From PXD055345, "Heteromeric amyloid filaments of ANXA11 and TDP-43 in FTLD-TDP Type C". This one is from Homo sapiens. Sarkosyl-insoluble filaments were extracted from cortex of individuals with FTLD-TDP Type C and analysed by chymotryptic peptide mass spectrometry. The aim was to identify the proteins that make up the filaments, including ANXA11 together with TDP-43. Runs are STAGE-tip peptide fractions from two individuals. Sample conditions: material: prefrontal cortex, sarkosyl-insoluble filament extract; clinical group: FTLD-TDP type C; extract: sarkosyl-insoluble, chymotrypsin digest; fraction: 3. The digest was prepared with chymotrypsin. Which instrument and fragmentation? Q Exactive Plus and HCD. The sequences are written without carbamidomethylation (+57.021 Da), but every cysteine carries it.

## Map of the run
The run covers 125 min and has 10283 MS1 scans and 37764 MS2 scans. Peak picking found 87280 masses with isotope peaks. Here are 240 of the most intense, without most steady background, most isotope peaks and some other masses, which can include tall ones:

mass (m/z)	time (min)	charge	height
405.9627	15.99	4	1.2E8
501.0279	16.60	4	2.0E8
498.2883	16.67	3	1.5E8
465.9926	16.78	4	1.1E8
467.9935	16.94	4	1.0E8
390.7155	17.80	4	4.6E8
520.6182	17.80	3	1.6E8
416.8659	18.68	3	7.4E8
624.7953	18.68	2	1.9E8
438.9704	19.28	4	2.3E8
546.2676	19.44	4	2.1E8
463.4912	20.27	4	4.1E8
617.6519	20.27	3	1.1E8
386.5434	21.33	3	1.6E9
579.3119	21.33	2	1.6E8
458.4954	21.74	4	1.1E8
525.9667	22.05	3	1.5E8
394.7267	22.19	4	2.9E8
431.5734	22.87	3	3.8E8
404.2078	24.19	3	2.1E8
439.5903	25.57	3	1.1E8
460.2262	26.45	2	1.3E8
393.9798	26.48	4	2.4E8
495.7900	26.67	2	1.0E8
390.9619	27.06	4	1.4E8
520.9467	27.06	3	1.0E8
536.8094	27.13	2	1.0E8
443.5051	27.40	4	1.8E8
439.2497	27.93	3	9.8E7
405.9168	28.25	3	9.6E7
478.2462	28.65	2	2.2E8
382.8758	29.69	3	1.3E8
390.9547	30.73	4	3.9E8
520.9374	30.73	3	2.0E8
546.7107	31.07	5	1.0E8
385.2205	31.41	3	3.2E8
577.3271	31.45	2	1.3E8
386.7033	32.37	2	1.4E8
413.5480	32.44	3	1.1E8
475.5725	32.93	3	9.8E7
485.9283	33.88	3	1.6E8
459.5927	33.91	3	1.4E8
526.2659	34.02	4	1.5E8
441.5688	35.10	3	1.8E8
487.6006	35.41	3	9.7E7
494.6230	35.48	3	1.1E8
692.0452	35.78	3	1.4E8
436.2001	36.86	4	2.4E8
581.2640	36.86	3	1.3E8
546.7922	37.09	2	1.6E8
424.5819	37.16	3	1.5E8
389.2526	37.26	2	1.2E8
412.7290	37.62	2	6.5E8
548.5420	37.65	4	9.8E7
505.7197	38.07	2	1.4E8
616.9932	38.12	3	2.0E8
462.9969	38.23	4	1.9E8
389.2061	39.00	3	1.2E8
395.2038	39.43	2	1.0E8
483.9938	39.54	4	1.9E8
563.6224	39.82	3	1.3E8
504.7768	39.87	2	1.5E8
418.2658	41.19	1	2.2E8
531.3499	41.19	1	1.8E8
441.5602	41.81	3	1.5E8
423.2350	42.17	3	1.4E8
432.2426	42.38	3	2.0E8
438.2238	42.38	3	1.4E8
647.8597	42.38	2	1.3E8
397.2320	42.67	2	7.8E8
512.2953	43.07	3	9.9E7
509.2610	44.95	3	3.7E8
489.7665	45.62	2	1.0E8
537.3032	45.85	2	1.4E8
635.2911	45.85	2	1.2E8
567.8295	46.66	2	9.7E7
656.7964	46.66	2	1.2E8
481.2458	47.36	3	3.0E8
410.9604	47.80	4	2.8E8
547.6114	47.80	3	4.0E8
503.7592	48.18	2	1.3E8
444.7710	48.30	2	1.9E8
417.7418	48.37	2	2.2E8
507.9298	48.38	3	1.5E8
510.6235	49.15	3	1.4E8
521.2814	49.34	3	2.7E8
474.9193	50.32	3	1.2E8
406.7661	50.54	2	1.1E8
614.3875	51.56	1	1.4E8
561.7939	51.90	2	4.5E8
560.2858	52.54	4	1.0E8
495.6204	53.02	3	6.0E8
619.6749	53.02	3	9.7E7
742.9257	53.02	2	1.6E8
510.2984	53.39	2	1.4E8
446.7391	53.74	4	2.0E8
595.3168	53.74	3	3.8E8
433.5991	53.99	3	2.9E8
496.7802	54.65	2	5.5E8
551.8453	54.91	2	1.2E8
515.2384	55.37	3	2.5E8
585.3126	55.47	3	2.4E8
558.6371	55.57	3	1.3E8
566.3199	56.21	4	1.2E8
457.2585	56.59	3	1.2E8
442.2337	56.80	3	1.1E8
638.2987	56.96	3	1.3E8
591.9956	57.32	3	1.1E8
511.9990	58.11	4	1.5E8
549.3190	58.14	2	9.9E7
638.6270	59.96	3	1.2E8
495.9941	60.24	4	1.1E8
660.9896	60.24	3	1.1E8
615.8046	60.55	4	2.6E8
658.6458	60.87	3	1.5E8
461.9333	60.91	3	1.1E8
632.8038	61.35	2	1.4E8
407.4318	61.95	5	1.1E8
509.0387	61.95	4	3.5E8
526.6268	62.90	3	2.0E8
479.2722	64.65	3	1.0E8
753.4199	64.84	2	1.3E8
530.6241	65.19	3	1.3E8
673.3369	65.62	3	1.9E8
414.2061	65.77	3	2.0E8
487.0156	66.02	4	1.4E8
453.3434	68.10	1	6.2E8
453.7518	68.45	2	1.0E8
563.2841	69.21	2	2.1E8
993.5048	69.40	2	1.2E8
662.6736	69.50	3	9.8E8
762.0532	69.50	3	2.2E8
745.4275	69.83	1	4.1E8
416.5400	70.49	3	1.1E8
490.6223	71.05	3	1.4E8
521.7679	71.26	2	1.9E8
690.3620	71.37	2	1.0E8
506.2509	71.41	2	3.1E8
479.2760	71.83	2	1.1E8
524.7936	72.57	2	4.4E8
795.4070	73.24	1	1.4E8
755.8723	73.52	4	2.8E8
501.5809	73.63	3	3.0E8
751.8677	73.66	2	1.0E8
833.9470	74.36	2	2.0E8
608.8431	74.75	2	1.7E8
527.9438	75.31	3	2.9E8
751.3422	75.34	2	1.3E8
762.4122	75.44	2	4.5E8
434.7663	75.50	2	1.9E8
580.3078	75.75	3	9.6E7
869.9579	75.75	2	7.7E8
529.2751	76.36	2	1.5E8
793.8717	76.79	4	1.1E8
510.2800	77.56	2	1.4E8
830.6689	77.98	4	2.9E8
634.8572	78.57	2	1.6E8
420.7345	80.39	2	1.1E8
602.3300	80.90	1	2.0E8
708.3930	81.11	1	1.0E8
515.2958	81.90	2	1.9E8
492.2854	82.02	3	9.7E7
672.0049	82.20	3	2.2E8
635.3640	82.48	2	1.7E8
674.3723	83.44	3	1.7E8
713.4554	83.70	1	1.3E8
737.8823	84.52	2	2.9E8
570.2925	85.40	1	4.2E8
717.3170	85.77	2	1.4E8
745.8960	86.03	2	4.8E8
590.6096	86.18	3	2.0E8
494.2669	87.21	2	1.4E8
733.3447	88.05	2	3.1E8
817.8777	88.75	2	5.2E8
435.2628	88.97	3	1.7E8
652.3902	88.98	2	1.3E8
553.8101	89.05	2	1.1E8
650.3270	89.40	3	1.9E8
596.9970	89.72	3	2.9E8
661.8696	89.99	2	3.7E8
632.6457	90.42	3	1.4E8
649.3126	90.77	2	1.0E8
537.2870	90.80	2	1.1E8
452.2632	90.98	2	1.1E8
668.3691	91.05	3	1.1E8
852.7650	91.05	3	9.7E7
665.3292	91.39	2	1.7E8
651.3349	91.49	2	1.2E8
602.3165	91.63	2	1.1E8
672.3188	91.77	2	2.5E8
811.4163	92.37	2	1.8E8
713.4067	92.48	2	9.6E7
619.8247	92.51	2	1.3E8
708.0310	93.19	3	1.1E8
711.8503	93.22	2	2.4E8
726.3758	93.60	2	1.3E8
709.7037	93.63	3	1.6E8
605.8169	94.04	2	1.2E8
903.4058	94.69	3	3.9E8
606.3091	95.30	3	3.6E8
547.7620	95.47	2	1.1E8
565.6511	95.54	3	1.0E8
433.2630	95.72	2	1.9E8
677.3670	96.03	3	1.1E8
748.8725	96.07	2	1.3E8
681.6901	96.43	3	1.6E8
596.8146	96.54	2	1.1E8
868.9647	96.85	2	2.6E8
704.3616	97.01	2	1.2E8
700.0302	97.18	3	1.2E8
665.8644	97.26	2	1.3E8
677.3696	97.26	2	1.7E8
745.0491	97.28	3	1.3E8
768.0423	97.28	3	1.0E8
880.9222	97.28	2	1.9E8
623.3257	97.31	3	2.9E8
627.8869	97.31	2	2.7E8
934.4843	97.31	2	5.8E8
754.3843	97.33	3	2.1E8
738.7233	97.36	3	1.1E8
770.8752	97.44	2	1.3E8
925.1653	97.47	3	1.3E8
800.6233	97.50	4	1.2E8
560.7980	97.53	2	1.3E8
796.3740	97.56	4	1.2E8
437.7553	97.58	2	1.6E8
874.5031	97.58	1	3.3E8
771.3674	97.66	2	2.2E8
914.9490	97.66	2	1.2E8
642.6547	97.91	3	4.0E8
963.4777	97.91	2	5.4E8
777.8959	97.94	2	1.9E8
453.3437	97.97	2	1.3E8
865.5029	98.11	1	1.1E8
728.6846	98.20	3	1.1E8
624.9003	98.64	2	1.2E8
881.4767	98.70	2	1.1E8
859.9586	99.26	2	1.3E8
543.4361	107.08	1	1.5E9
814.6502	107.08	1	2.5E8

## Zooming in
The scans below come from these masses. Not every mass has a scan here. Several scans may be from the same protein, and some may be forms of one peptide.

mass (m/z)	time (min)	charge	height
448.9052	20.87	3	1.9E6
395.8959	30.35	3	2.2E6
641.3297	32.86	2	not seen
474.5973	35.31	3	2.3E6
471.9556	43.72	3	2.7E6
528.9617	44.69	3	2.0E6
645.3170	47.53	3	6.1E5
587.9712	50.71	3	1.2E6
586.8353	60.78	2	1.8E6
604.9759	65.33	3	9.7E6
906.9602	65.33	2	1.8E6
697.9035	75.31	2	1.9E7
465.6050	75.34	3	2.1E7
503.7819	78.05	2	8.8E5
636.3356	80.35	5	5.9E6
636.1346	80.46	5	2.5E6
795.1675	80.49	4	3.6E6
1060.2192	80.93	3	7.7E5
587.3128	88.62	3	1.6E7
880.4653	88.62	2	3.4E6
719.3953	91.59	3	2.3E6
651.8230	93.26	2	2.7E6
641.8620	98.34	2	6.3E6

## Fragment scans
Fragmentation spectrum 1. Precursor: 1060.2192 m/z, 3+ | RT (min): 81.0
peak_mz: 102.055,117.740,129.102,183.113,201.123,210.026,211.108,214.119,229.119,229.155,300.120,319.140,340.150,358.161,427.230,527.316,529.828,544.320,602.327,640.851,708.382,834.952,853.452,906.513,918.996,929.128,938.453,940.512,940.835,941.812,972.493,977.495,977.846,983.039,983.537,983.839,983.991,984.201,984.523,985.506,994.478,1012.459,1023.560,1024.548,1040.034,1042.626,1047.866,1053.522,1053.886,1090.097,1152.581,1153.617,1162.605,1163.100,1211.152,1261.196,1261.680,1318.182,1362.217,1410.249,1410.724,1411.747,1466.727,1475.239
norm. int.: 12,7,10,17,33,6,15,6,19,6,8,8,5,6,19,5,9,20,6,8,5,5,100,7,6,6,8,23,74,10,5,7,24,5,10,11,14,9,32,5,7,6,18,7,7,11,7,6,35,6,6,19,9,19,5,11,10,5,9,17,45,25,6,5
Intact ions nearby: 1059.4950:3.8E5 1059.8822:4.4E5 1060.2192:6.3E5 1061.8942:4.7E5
Peptide: EVEPSDTIENVKAKIQ[+0.9840]DKEGIPPDQQRL selected as M+1 80%; EVEPSDTIENVKAKIQDKEGIPPDQQRL selected as M+2 5%
Deamidation and a 13C precursor both add about 1 Da.
From: Ubiquitin-ribosomal protein eS31 fusion protein (RPS27A, P62979) (or a close relative)
Peaks accounted for, assuming the first: y4 (544.320) | y7 (853.452) | y7^2 (427.230) | y9 (1023.560) | y11^2 (640.851) | y16^2 (918.996) | y17^2 (983.039) | y22^2 (1261.196) | y24^2 (1362.217) | y25^2 (1410.724) | y25^3 (940.835) | y26^3 (983.839) | b2 (229.119) | b3 (358.161) | b21^2 (1163.100) | b2-H2O (211.108) | b3-H2O (340.150) | a1 (102.055) | a2 (201.123) | precursor-H2O^3 (1053.886) | NV internal (214.119) | PSD internal (300.120) | y17^2 iso1 (983.537)

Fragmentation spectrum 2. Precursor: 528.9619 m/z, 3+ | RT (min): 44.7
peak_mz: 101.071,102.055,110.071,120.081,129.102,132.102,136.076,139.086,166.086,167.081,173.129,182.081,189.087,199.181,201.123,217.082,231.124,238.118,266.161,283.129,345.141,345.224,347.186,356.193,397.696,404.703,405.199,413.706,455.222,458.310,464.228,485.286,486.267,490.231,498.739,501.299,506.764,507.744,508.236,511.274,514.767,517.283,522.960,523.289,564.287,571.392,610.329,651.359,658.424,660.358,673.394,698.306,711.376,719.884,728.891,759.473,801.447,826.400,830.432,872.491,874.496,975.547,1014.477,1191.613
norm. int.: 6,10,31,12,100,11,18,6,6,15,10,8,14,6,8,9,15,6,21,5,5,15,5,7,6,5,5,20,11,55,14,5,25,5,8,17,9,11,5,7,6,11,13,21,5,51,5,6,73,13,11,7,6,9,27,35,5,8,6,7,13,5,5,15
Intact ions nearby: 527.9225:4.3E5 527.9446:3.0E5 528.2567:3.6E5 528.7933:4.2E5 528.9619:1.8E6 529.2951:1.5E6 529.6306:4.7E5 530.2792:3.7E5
Peptide: KHKSETDTSLIRGL 99%
From: T-complex protein 1 subunit zeta (CCT6A, P40227)
Peaks accounted for: y1 (132.102) | y3 (345.224) | y4 (458.310) | y5 (571.392) | y6 (658.424) | y7 (759.473) | y8 (874.496) | y9 (975.547) | y11 (1191.613) | y12^2 (660.358) | y13^2 (728.891) | b2 (266.161) | b5 (610.329) | b6 (711.376) | b6^2 (356.193) | b7 (826.400) | b7^2 (413.706) | b8^2 (464.228) | b9 (1014.477) | b9^2 (507.744) | b10^2 (564.287) | y12-H2O^2 (651.359) | y13-H2O^2 (719.884) | b6-H2O^2 (347.186) | b7-H2O^2 (404.703) | b8-H2O^2 (455.222) | b9-H2O^2 (498.739) | precursor-H2O^3 (522.960) | precursor-NH3^3 (523.289) | SL-CO internal (173.129) | TS internal (189.087) | SL internal (201.123) | SE internal (217.082) | imm. E (102.055) | imm. H (110.071)

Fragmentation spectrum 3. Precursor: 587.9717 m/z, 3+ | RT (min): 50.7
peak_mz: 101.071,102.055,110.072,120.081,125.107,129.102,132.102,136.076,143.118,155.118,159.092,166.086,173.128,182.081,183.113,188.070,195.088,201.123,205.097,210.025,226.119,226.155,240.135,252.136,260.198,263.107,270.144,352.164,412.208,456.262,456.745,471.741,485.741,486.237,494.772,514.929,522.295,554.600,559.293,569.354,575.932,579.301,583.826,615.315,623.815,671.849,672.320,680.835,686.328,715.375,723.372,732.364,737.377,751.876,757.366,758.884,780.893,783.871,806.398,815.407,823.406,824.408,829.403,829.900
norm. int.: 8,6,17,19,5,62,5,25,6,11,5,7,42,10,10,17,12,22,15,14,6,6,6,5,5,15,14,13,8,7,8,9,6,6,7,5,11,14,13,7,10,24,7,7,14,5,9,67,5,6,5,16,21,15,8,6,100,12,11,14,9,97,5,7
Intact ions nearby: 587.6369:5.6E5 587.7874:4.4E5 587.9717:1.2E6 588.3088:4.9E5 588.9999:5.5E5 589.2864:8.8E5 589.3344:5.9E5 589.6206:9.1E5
Peptide: QKHPNFAFSVSSVNSL 35%
From: Interleukin-23 receptor (IL23R, Q5VWK5), if the peptide is right
Peaks accounted for: y1 (132.102) | b7 (823.406) | b7^2 (412.208) | b8^2 (485.741) | y2-H2O (201.123) | b2-NH3 (240.135) | a1 (101.071) | imm. H (110.072) | imm. F (120.081)

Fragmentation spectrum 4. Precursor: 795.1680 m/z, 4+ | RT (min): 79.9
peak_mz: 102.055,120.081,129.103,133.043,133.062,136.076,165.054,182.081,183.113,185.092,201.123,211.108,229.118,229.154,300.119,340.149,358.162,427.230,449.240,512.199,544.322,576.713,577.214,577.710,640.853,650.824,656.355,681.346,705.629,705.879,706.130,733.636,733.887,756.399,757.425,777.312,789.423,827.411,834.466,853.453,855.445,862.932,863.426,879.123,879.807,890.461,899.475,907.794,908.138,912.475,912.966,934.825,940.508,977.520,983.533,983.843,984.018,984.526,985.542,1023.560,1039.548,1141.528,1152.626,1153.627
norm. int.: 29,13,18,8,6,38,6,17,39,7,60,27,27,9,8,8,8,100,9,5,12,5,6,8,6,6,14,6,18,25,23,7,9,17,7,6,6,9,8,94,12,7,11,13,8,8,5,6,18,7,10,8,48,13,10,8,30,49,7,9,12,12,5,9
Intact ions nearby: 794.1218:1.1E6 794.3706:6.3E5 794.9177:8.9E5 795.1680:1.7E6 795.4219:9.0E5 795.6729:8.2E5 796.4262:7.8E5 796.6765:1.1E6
Peptide: EVEPSDTIENVKAKIQDKEGIPPDQQRL selected as M+1 90%
From: Ubiquitin-ribosomal protein eS31 fusion protein (RPS27A, P62979) (or a close relative)
Peaks accounted for: y4 (544.322) | y6 (756.399) | y7 (853.453) | y7^2 (427.230) | y9 (1023.560) | y11^2 (640.853) | y20^2 (1153.627) | y25^3 (940.508) | y25^4 (705.629) | b2 (229.118) | b3 (358.162) | b2-H2O (211.108) | b3-H2O (340.149) | a1 (102.055) | a2 (201.123) | PS internal (185.092) | PSD internal (300.119) | y25^4 iso1 (705.879) | y25^4 iso2 (706.130)

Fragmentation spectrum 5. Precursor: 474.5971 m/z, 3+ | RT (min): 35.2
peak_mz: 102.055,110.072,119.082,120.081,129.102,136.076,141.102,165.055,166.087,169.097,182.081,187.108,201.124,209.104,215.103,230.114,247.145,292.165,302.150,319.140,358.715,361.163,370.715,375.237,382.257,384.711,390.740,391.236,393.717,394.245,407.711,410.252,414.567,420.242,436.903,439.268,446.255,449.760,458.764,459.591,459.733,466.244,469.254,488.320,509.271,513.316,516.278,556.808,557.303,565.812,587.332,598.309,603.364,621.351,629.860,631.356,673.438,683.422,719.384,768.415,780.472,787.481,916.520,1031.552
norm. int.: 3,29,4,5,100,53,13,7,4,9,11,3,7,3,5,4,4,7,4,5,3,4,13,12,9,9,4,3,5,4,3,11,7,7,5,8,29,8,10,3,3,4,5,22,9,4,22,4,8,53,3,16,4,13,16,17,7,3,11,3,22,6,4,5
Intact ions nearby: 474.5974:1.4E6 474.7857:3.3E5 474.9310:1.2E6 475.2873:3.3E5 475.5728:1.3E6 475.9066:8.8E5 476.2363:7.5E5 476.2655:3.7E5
Peptide: YKVDENGKISRL 99%
From: Ubiquitin-ribosomal protein eS31 fusion protein (RPS27A, P62979)
Peaks accounted for: y3 (375.237) | y4 (488.320) | y6 (673.438) | y7 (787.481) | y7^2 (394.245) | y8 (916.520) | y8^2 (458.764) | y9 (1031.552) | y9^2 (516.278) | y10^2 (565.812) | y11^2 (629.860) | y11^3 (420.242) | b2 (292.165) | b3 (391.236) | y8-H2O^2 (449.760) | y10-H2O^2 (556.808) | y10-NH3^2 (557.303) | y11-NH3^2 (621.351) | imm. E (102.055) | imm. Y (136.076)

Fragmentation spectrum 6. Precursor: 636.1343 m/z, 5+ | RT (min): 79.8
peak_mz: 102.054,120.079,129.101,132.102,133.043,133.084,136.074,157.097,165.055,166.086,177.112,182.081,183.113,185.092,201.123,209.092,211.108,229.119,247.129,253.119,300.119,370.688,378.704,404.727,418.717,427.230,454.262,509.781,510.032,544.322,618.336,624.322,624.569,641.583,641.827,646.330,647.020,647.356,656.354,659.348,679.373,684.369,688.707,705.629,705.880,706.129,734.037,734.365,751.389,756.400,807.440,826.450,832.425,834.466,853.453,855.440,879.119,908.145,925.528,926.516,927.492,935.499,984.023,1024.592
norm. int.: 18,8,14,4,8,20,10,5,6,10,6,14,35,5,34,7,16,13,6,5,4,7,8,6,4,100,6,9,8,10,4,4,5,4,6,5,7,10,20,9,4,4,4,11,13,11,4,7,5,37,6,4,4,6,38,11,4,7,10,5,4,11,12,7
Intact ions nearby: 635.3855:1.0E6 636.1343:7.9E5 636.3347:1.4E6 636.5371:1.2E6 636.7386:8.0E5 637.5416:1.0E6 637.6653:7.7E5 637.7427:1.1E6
Peptide: EVEPSDTIENVKAKIQDKEGIPPDQQRL 90%
From: Ubiquitin-ribosomal protein eS31 fusion protein (RPS27A, P62979) (or a close relative)
Peaks accounted for: y1 (132.102) | y4 (544.322) | y5 (659.348) | y6 (756.400) | y6^2 (378.704) | y7 (853.453) | y7^2 (427.230) | y24^3 (908.145) | b2 (229.119) | y7-NH3^2 (418.717) | b2-H2O (211.108) | a1 (102.054) | a2 (201.123) | PS-CO internal (157.097) | PS internal (185.092) | PSD internal (300.119)

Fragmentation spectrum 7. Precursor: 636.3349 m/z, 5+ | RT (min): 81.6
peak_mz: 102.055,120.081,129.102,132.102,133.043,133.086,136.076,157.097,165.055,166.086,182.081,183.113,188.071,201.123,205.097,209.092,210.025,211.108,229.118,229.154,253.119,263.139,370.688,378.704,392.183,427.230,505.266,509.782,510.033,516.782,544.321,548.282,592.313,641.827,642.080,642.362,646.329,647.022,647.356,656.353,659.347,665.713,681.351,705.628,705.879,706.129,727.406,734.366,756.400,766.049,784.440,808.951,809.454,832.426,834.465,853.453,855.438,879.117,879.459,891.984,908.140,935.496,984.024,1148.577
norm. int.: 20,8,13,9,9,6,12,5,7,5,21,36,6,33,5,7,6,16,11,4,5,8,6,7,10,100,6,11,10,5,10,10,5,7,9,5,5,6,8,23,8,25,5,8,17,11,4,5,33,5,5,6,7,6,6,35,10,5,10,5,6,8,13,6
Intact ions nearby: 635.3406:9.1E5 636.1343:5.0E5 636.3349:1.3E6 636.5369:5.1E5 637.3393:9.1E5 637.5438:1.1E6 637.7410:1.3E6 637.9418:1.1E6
Peptide: EVEPSDTIENVKAKIQDKEGIPPDQQRL selected as M+1 90%
From: Ubiquitin-ribosomal protein eS31 fusion protein (RPS27A, P62979) (or a close relative)
Peaks accounted for: y1 (132.102) | y4 (544.321) | y5 (659.347) | y6 (756.400) | y6^2 (378.704) | y7 (853.453) | y7^2 (427.230) | b2 (229.118) | b2-H2O (211.108) | a1 (102.055) | a2 (201.123)

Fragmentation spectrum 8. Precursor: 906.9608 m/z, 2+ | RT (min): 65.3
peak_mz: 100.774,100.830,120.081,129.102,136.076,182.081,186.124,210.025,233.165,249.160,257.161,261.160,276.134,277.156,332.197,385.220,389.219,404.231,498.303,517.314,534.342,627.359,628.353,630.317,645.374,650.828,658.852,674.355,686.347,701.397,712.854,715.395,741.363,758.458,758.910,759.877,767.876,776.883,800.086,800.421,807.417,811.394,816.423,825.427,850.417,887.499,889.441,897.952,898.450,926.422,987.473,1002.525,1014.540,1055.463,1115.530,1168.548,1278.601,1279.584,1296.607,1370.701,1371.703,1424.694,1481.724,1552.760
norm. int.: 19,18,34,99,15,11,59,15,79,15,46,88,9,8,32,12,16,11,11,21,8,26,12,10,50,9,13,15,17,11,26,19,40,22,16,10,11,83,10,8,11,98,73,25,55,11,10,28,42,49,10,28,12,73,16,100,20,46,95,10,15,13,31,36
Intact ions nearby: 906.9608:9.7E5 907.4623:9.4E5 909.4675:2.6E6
Peptide: IFAGKQLEDGRTLSDY 99%
From: Ubiquitin-ribosomal protein eS31 fusion protein (RPS27A, P62979) (or a close relative)
Peaks accounted for: y1 (182.081) | y7 (811.394) | y8 (926.422) | y9 (1055.463) | y10 (1168.548) | y11 (1296.607) | y12 (1424.694) | y12^2 (712.854) | y13 (1481.724) | y13^2 (741.363) | y14 (1552.760) | y14^2 (776.883) | y15^2 (850.417) | b2 (261.160) | b3 (332.197) | b4 (389.219) | b5 (517.314) | b6 (645.374) | b7 (758.458) | b8 (887.499) | b9 (1002.525) | b12^2 (658.852) | b13^2 (715.395) | b14^2 (758.910) | b15^2 (816.423) | y11-H2O (1278.601) | y11-NH3 (1279.584) | y14-H2O^2 (767.876) | b6-H2O (627.359) | b15-H2O^2 (807.417) | a2 (233.165) | precursor-H2O^2 (897.952) | precursor-NH3^2 (898.450) | GK internal (186.124) | KQ internal (257.161) | FAG internal (276.134) | AGKQ internal (385.220) | FAGK internal (404.231) | imm. F (120.081) | imm. Y (136.076)

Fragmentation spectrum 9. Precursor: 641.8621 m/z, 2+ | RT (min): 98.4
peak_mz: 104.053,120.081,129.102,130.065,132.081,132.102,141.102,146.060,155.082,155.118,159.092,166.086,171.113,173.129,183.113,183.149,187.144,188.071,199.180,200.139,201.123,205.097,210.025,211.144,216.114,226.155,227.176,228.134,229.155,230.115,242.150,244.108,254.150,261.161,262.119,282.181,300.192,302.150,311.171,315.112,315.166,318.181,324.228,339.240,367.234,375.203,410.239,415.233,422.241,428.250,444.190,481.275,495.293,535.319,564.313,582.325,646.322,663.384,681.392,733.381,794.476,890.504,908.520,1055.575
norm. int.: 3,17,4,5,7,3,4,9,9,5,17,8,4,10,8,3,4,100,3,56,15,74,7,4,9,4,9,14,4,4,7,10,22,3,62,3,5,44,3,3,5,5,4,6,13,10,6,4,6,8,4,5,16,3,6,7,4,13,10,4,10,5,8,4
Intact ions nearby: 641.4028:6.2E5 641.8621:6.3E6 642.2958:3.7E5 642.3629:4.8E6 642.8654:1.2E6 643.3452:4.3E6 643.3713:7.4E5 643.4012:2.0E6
Peptide: NIPGVIQSVIGW 85%
From: Phosphatidate cytidylyltransferase 2 (CDS2, O95674)
Peaks accounted for: y1 (205.097) | y2 (262.119) | y3 (375.203) | b2 (228.134) | b5 (481.275) | b9 (908.520) | y2-H2O (244.108) | b9-H2O (890.504) | a2 (200.139) | PGV internal (254.150) | SVI-H2O internal (282.181) | SVI internal (300.192) | QSV internal (315.166) | IPGV internal (367.234) | VIQS internal (428.250) | PGVIQ internal (495.293) | PGVIQS internal (582.325) | imm. W (159.092)

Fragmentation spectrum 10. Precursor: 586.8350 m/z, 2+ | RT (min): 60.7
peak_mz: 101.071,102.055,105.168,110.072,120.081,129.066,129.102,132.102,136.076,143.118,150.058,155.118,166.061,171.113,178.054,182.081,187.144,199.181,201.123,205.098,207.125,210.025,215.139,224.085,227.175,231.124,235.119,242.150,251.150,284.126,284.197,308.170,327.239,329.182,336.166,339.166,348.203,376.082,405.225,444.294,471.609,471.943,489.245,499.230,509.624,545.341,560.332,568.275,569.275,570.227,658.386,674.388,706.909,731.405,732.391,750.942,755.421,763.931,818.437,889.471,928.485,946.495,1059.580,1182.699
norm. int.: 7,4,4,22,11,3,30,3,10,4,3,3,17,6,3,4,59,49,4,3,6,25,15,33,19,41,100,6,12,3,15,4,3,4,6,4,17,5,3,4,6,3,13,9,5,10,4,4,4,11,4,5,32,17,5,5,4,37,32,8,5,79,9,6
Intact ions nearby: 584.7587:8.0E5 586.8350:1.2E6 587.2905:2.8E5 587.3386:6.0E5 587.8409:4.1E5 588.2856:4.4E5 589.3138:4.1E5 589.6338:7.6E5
Peptide: ILGASGETGRVL 99%
From: Protein HTATIP2 (HTATIP2, Q9BUP3)
Peaks accounted for: y1 (132.102) | y4 (444.294) | y5 (545.341) | y6 (674.388) | y7 (731.405) | y8 (818.437) | y9 (889.471) | y10 (946.495) | y11 (1059.580) | b2 (227.175) | b3 (284.197) | y6-NH3^2 (329.182) | y10-H2O (928.485) | a2 (199.181) | LGA internal (242.150) | imm. E (102.055)

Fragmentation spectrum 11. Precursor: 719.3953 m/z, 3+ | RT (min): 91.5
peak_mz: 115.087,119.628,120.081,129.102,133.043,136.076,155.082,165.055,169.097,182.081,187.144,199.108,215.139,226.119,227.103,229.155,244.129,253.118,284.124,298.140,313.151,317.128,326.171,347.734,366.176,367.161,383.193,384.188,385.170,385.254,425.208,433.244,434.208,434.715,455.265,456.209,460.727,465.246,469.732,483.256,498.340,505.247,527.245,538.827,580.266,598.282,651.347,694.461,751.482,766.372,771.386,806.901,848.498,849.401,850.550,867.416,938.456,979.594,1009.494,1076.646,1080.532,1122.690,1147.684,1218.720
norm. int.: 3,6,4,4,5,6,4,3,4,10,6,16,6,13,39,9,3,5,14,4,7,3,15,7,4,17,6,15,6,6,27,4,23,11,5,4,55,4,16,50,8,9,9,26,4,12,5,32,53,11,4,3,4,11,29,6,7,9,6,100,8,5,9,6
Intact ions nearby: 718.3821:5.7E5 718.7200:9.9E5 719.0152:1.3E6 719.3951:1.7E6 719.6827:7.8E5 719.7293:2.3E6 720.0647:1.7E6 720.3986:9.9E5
Peptide: PQSAVPADTAAAPEVGPVLRPL 90%
From: Cysteine desulfurase (NFS1, Q9Y697)
Peaks accounted for: y2 (229.155) | y3 (385.254) | y4 (498.340) | y6 (694.461) | y6^2 (347.734) | y7 (751.482) | y8 (850.550) | y9 (979.594) | y10 (1076.646) | y10^2 (538.827) | y11 (1147.684) | y12 (1218.720) | b2 (226.119) | b3 (313.151) | b4 (384.188) | b5 (483.256) | b7 (651.347) | b8 (766.372) | b9 (867.416) | b10 (938.456) | b11 (1009.494) | b12 (1080.532) | b4-H2O (366.176) | b4-NH3 (367.161) | b5-H2O (465.246) | GP internal (155.082) | PA internal (169.097) | PE-CO internal (199.108) | PE internal (227.103) | TAA internal (244.129) | PAD internal (284.124) | APE internal (298.140) | PEV internal (326.171) | VPAD internal (383.193) | PADT internal (385.170) | PADTA internal (456.209) | PADTAA internal (527.245)

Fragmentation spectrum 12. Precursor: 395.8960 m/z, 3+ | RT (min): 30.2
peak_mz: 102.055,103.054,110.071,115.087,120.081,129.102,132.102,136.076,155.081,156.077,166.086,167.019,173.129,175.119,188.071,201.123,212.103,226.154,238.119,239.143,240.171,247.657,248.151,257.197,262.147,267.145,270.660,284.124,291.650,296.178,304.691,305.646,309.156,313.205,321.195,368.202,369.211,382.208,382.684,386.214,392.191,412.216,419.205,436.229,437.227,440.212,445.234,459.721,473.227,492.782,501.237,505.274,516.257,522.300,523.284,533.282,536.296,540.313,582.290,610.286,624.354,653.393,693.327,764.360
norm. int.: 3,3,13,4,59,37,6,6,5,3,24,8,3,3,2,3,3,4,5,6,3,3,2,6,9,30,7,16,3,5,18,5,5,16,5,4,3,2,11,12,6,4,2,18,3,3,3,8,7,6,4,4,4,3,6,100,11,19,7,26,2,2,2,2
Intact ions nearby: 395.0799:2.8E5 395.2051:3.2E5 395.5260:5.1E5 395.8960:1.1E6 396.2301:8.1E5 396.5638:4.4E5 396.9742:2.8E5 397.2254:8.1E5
Peptide: KKPADIPNRF 99%
From: E3 ubiquitin-protein ligase NEDD4-like (NEDD4L, Q96PU5)
Peaks accounted for: y1 (166.086) | y3 (436.229) | y4 (533.282) | y4^2 (267.145) | b2 (257.197) | b2^2 (129.102) | b5 (540.313) | b5^2 (270.660) | b6 (653.393) | y3-NH3 (419.205) | y4-NH3 (516.257) | b2-NH3 (240.171) | b5-H2O (522.300) | b5-NH3 (523.284) | b5-NH3^2 (262.147) | PN internal (212.103) | KP internal (226.154) | PAD internal (284.124) | PNR internal (368.202) | KPAD internal (412.216) | DIPN internal (440.212) | imm. F (120.081)

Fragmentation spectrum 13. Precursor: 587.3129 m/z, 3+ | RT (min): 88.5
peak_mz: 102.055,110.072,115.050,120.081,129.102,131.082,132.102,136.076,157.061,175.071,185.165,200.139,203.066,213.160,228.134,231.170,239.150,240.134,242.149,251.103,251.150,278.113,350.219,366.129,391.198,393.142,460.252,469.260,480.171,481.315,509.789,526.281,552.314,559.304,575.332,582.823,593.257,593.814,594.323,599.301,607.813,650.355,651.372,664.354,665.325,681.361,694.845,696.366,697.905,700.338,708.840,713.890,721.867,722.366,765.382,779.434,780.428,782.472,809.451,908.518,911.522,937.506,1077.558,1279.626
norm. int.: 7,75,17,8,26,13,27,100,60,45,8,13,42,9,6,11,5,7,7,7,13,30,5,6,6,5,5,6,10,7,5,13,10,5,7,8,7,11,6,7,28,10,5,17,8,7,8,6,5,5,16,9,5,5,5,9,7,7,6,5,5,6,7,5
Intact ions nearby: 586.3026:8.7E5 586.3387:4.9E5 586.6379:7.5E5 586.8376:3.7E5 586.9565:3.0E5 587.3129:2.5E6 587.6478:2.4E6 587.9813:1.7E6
Peptide: SDYNIQKESTLHLVL 99%
From: Ubiquitin-ribosomal protein eS31 fusion protein (RPS27A, P62979) (or a close relative)
Peaks accounted for: y1 (132.102) | y2 (231.170) | y4 (481.315) | y7 (782.472) | y8 (911.522) | y12^2 (697.905) | y13^2 (779.434) | b2 (203.066) | b3 (366.129) | b4 (480.171) | b5 (593.257) | b11 (1279.626) | b12^2 (708.840) | b13^2 (765.382) | y2-H2O (213.160) | y10-H2O^2 (575.332) | a2 (175.071) | NI-CO internal (200.139) | NI internal (228.134) | IQ internal (242.149) | LH internal (251.150) | YN internal (278.113) | HLV internal (350.219) | YNI internal (391.198) | DYN internal (393.142) | imm. E (102.055) | imm. H (110.072) | imm. Y (136.076)

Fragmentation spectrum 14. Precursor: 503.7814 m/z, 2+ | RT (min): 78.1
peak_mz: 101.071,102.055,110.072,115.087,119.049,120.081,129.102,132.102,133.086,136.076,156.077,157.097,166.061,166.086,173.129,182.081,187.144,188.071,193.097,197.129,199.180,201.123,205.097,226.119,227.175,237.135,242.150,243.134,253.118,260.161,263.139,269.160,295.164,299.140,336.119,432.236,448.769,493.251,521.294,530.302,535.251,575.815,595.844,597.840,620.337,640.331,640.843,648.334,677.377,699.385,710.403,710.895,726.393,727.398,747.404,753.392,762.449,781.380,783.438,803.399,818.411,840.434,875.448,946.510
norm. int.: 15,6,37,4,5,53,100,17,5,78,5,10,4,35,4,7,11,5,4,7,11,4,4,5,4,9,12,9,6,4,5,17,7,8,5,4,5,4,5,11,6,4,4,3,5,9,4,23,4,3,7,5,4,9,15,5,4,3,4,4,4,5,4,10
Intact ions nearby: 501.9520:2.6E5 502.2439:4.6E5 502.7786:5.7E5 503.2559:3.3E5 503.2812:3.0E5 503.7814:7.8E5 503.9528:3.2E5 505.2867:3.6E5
Peptide: KYPASTVQI 45%; KGYADIVQL 25%
More than one peptide fits the precursor and some of the fragments.
Peaks accounted for, assuming the first: y1 (132.102) | y2 (260.161) | b6 (648.334) | b7 (747.404) | y2-H2O (242.150) | y2-NH3 (243.134) | a6 (620.337) | imm. Q (101.071) | imm. Y (136.076)

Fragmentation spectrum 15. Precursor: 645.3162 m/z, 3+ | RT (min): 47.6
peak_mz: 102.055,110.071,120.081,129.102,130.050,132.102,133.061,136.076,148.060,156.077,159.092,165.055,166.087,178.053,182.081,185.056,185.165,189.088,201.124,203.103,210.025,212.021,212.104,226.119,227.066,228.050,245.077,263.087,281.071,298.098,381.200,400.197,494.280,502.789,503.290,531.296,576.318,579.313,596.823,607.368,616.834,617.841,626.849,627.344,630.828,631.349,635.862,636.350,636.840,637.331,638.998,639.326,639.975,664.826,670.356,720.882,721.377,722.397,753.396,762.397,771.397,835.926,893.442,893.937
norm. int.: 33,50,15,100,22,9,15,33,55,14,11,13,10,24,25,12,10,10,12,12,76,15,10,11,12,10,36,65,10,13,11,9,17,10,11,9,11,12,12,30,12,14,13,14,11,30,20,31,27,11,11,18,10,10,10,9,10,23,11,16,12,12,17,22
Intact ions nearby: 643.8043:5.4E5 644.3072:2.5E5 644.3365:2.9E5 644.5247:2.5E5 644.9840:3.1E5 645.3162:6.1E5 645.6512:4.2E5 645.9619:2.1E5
Peptide: RSHLIDKGMLTSTTEDE selected as M+1 99%
From: Phosphatidate cytidylyltransferase 2 (CDS2, O95674)
Peaks accounted for: y1 (148.060) | y2 (263.087) | b3 (381.200) | b4 (494.280) | b5 (607.368) | b6 (722.397) | b10^2 (576.318) | b11^2 (626.849) | b12^2 (670.356) | b13^2 (720.882) | b14^2 (771.397) | b15^2 (835.926) | b16^2 (893.442) | y1-H2O (130.050) | y2-H2O (245.077) | b11-H2O^2 (617.841) | b14-H2O^2 (762.397) | imm. E (102.055) | imm. H (110.071) | b13^2 iso1 (721.377) | b16^2 iso1 (893.937)

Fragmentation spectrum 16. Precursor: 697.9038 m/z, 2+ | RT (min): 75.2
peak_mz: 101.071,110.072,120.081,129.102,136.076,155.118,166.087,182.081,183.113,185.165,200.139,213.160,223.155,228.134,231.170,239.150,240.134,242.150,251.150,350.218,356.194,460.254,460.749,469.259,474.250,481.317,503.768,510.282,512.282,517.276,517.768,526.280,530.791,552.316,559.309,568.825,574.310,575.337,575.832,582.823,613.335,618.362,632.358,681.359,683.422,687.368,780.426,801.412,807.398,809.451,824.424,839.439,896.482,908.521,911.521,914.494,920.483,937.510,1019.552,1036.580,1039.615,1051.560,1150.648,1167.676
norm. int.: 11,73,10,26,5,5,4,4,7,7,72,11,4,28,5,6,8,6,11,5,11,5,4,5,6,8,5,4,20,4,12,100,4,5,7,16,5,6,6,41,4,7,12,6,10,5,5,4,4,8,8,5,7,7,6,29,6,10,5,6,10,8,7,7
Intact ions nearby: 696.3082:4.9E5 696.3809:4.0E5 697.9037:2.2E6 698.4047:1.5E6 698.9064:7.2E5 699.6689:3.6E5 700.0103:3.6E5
Against scan 13, the neutral mass is about 365.12 Da lighter. Recurring here: scan 13's y2, y4 and y8. Moved by the same mass, divided by the ion's charge: scan 13's b5 to 228.134 (b2 here), b11 to 914.494 (b8 here), b12^2 to 526.280 (b9^2 here), b13^2 to 582.823 (b10^2 here).
Peptide: NIQKESTLHLVL 99%
From: Ubiquitin-ribosomal protein eS31 fusion protein (RPS27A, P62979) (or a close relative)
Peaks accounted for: y2 (231.170) | y4 (481.317) | y8 (911.521) | y9 (1039.615) | y10 (1167.676) | b2 (228.134) | b3 (356.194) | b5 (613.335) | b7 (801.412) | b8 (914.494) | b9 (1051.560) | b9^2 (526.280) | b10^2 (582.823) | b11^2 (632.358) | y2-H2O (213.160) | y10-NH3 (1150.648) | y10-H2O^2 (575.337) | y10-NH3^2 (575.832) | b8-H2O (896.482) | b9-H2O^2 (517.276) | b9-NH3^2 (517.768) | b10-NH3^2 (574.310) | a2 (200.139) | LH-CO internal (223.155) | IQ internal (242.150) | LH internal (251.150) | HLV internal (350.218) | imm. Q (101.071) | imm. H (110.072)

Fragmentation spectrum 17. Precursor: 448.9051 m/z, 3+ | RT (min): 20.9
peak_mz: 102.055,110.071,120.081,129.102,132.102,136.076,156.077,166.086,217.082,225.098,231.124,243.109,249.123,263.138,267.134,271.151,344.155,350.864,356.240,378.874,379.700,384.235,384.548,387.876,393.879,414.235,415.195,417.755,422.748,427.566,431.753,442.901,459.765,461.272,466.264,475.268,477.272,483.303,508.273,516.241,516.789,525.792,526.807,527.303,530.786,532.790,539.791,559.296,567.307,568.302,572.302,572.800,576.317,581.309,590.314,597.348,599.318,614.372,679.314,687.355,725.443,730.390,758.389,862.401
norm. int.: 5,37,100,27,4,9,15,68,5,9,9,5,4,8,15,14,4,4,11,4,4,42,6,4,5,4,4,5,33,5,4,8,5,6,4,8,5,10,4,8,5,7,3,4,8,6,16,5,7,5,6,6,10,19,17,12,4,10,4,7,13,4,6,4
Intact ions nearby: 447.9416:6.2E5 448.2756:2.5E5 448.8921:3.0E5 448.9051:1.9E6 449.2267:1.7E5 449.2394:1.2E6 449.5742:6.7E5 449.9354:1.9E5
Peptide: RNLVNKHSETF 99%
From: COP9 signalosome complex subunit 3 (COPS3, Q9UNS2)
Peaks accounted for: y1 (166.086) | y2 (267.134) | y7 (862.401) | b2 (271.151) | b3 (384.235) | b4 (483.303) | b5 (597.348) | b6 (725.443) | b7^2 (431.753) | b8^2 (475.268) | b9^2 (539.791) | b10^2 (590.314) | y2-H2O (249.123) | b7-H2O^2 (422.748) | b8-H2O^2 (466.264) | b9-H2O^2 (530.786) | b10-H2O^2 (581.309) | a3 (356.240) | precursor-H2O^3 (442.901) | SE internal (217.082) | HS internal (225.098) | imm. E (102.055) | imm. H (110.071) | imm. F (120.081)

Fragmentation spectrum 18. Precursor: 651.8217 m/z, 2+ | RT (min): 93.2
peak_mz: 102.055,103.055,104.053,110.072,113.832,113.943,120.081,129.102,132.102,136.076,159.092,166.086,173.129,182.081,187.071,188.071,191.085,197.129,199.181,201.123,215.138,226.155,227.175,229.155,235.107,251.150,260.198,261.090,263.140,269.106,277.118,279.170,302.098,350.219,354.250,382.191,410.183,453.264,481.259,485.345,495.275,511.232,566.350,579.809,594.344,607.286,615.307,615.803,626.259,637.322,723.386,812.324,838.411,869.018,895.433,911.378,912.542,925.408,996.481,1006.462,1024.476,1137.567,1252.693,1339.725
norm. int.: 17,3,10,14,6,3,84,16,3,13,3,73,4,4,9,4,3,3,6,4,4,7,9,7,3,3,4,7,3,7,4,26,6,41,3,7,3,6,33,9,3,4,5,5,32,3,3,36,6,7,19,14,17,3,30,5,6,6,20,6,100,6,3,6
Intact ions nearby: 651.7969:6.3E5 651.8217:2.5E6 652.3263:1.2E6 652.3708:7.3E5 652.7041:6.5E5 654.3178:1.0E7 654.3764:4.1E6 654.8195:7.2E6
Peptide: VLHMIEDGEIF 98%
From: COP9 signalosome complex subunit 3 (COPS3, Q9UNS2)
Peaks accounted for: y1 (166.086) | y2 (279.170) | b3 (350.219) | b4 (481.259) | b5 (594.344) | b6 (723.386) | b7 (838.411) | b8 (895.433) | b9 (1024.476) | b10 (1137.567) | b9-H2O (1006.462) | a4 (453.264) | a5 (566.350) | a9 (996.481) | GE internal (187.071) | LH internal (251.150) | HM internal (269.106) | EDG internal (302.098) | LHM internal (382.191) | LHMI internal (495.275) | HMIE internal (511.232) | imm. E (102.055) | imm. M (104.053) | imm. H (110.072) | imm. F (120.081)

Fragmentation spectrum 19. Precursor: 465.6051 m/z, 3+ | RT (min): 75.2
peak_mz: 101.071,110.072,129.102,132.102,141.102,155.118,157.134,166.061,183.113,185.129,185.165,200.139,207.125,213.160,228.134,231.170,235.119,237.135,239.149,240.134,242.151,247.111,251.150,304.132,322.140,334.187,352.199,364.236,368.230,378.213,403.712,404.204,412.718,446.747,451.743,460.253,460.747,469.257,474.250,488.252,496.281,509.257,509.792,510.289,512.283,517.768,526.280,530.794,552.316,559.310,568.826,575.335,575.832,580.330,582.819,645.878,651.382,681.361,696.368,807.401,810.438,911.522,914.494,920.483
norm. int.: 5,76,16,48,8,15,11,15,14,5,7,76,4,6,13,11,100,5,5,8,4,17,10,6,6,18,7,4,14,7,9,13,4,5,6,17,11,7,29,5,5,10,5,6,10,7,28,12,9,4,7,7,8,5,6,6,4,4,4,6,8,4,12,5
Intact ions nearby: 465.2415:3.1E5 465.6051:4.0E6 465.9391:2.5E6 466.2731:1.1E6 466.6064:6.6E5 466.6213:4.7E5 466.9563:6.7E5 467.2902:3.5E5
Same neutral mass as scan 16, in a different charge state and at about the same time. Recurring here: scan 16's b2, b8, b9^2, b10^2, y2 and y8.
Peptide: NIQKESTLHLVL 99%
From: Ubiquitin-ribosomal protein eS31 fusion protein (RPS27A, P62979) (or a close relative)
Peaks accounted for: y1 (132.102) | y2 (231.170) | y8 (911.522) | b2 (228.134) | b8 (914.494) | b9^2 (526.280) | b10^2 (582.819) | y2-H2O (213.160) | y10-H2O^2 (575.335) | y10-NH3^2 (575.832) | b9-NH3^2 (517.768) | a2 (200.139) | TLH-H2O internal (334.187) | TLH internal (352.199) | LHL internal (364.236) | imm. Q (101.071) | imm. H (110.072)

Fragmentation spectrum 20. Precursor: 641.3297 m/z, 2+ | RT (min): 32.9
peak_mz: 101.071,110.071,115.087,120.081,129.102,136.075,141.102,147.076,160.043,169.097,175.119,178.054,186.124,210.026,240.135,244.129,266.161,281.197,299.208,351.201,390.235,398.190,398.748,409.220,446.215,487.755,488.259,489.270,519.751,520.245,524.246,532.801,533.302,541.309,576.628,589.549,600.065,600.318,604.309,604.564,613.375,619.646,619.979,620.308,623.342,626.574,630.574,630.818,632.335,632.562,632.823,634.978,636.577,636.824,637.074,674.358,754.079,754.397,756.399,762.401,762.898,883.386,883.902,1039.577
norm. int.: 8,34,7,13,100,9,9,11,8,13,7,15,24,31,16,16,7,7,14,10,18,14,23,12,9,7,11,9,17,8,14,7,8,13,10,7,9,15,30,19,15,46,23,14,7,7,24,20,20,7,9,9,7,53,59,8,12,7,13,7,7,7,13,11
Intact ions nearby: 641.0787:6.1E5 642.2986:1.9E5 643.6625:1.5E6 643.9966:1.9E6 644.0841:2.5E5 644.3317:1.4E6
Peptide: unidentified

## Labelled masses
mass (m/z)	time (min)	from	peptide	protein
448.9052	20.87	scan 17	RNLVNKHSETF	COPS3
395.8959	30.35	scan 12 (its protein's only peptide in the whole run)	KKPADIPNRF	NEDD4L (rests on one peptide)
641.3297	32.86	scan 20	unknown	-
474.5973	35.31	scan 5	YKVDENGKISRL	RPS27A
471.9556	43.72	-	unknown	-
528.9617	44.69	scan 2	KHKSETDTSLIRGL	CCT6A
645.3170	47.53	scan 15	RSHLIDKGMLTSTTEDE selected as M+1	CDS2
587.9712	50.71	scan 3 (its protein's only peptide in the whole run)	QKHPNFAFSVSSVNSL (only a guess)	IL23R, if the peptide is right (rests on one peptide)
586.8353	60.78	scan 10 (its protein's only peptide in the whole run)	ILGASGETGRVL	HTATIP2 (rests on one peptide)
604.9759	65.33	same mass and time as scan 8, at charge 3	IFAGKQLEDGRTLSDY	RPS27A (or a close relative)
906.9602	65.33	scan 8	IFAGKQLEDGRTLSDY	RPS27A (or a close relative)
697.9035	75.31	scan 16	NIQKESTLHLVL	RPS27A (or a close relative)
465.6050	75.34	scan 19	NIQKESTLHLVL	RPS27A (or a close relative)
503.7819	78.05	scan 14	KYPASTVQI (only a guess)	-
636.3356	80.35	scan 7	EVEPSDTIENVKAKIQDKEGIPPDQQRL selected as M+1	RPS27A (or a close relative)
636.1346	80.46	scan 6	EVEPSDTIENVKAKIQDKEGIPPDQQRL	RPS27A (or a close relative)
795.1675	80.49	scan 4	EVEPSDTIENVKAKIQDKEGIPPDQQRL selected as M+1	RPS27A (or a close relative)
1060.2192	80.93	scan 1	EVEPSDTIENVKAKIQ[+0.9840]DKEGIPPDQQRL selected as M+1 (uncertain)	RPS27A (or a close relative)
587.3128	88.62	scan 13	SDYNIQKESTLHLVL	RPS27A (or a close relative)
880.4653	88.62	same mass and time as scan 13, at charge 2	SDYNIQKESTLHLVL	RPS27A (or a close relative)
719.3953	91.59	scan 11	PQSAVPADTAAAPEVGPVLRPL	NFS1
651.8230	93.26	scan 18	VLHMIEDGEIF	COPS3
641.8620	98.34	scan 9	NIPGVIQSVIGW	CDS2

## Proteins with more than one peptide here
- Scans 1, 4, 5, 6, 7, 8, 13, 16 and 19: 5 peptides of Ubiquitin-ribosomal protein eS31 fusion protein (RPS27A, P62979). These scans cover residues 16-71 and 106-117 of its 156 residues. 4 of the peptides could also come from a close relative.
- Scans 9 and 15: 2 peptides of Phosphatidate cytidylyltransferase 2 (CDS2, O95674). These scans cover residues 316-327 and 429-445 of its 445 residues.
- Scans 17 and 18: 2 peptides of COP9 signalosome complex subunit 3 (COPS3, Q9UNS2). These scans cover residues 276-286 and 338-348 of its 423 residues.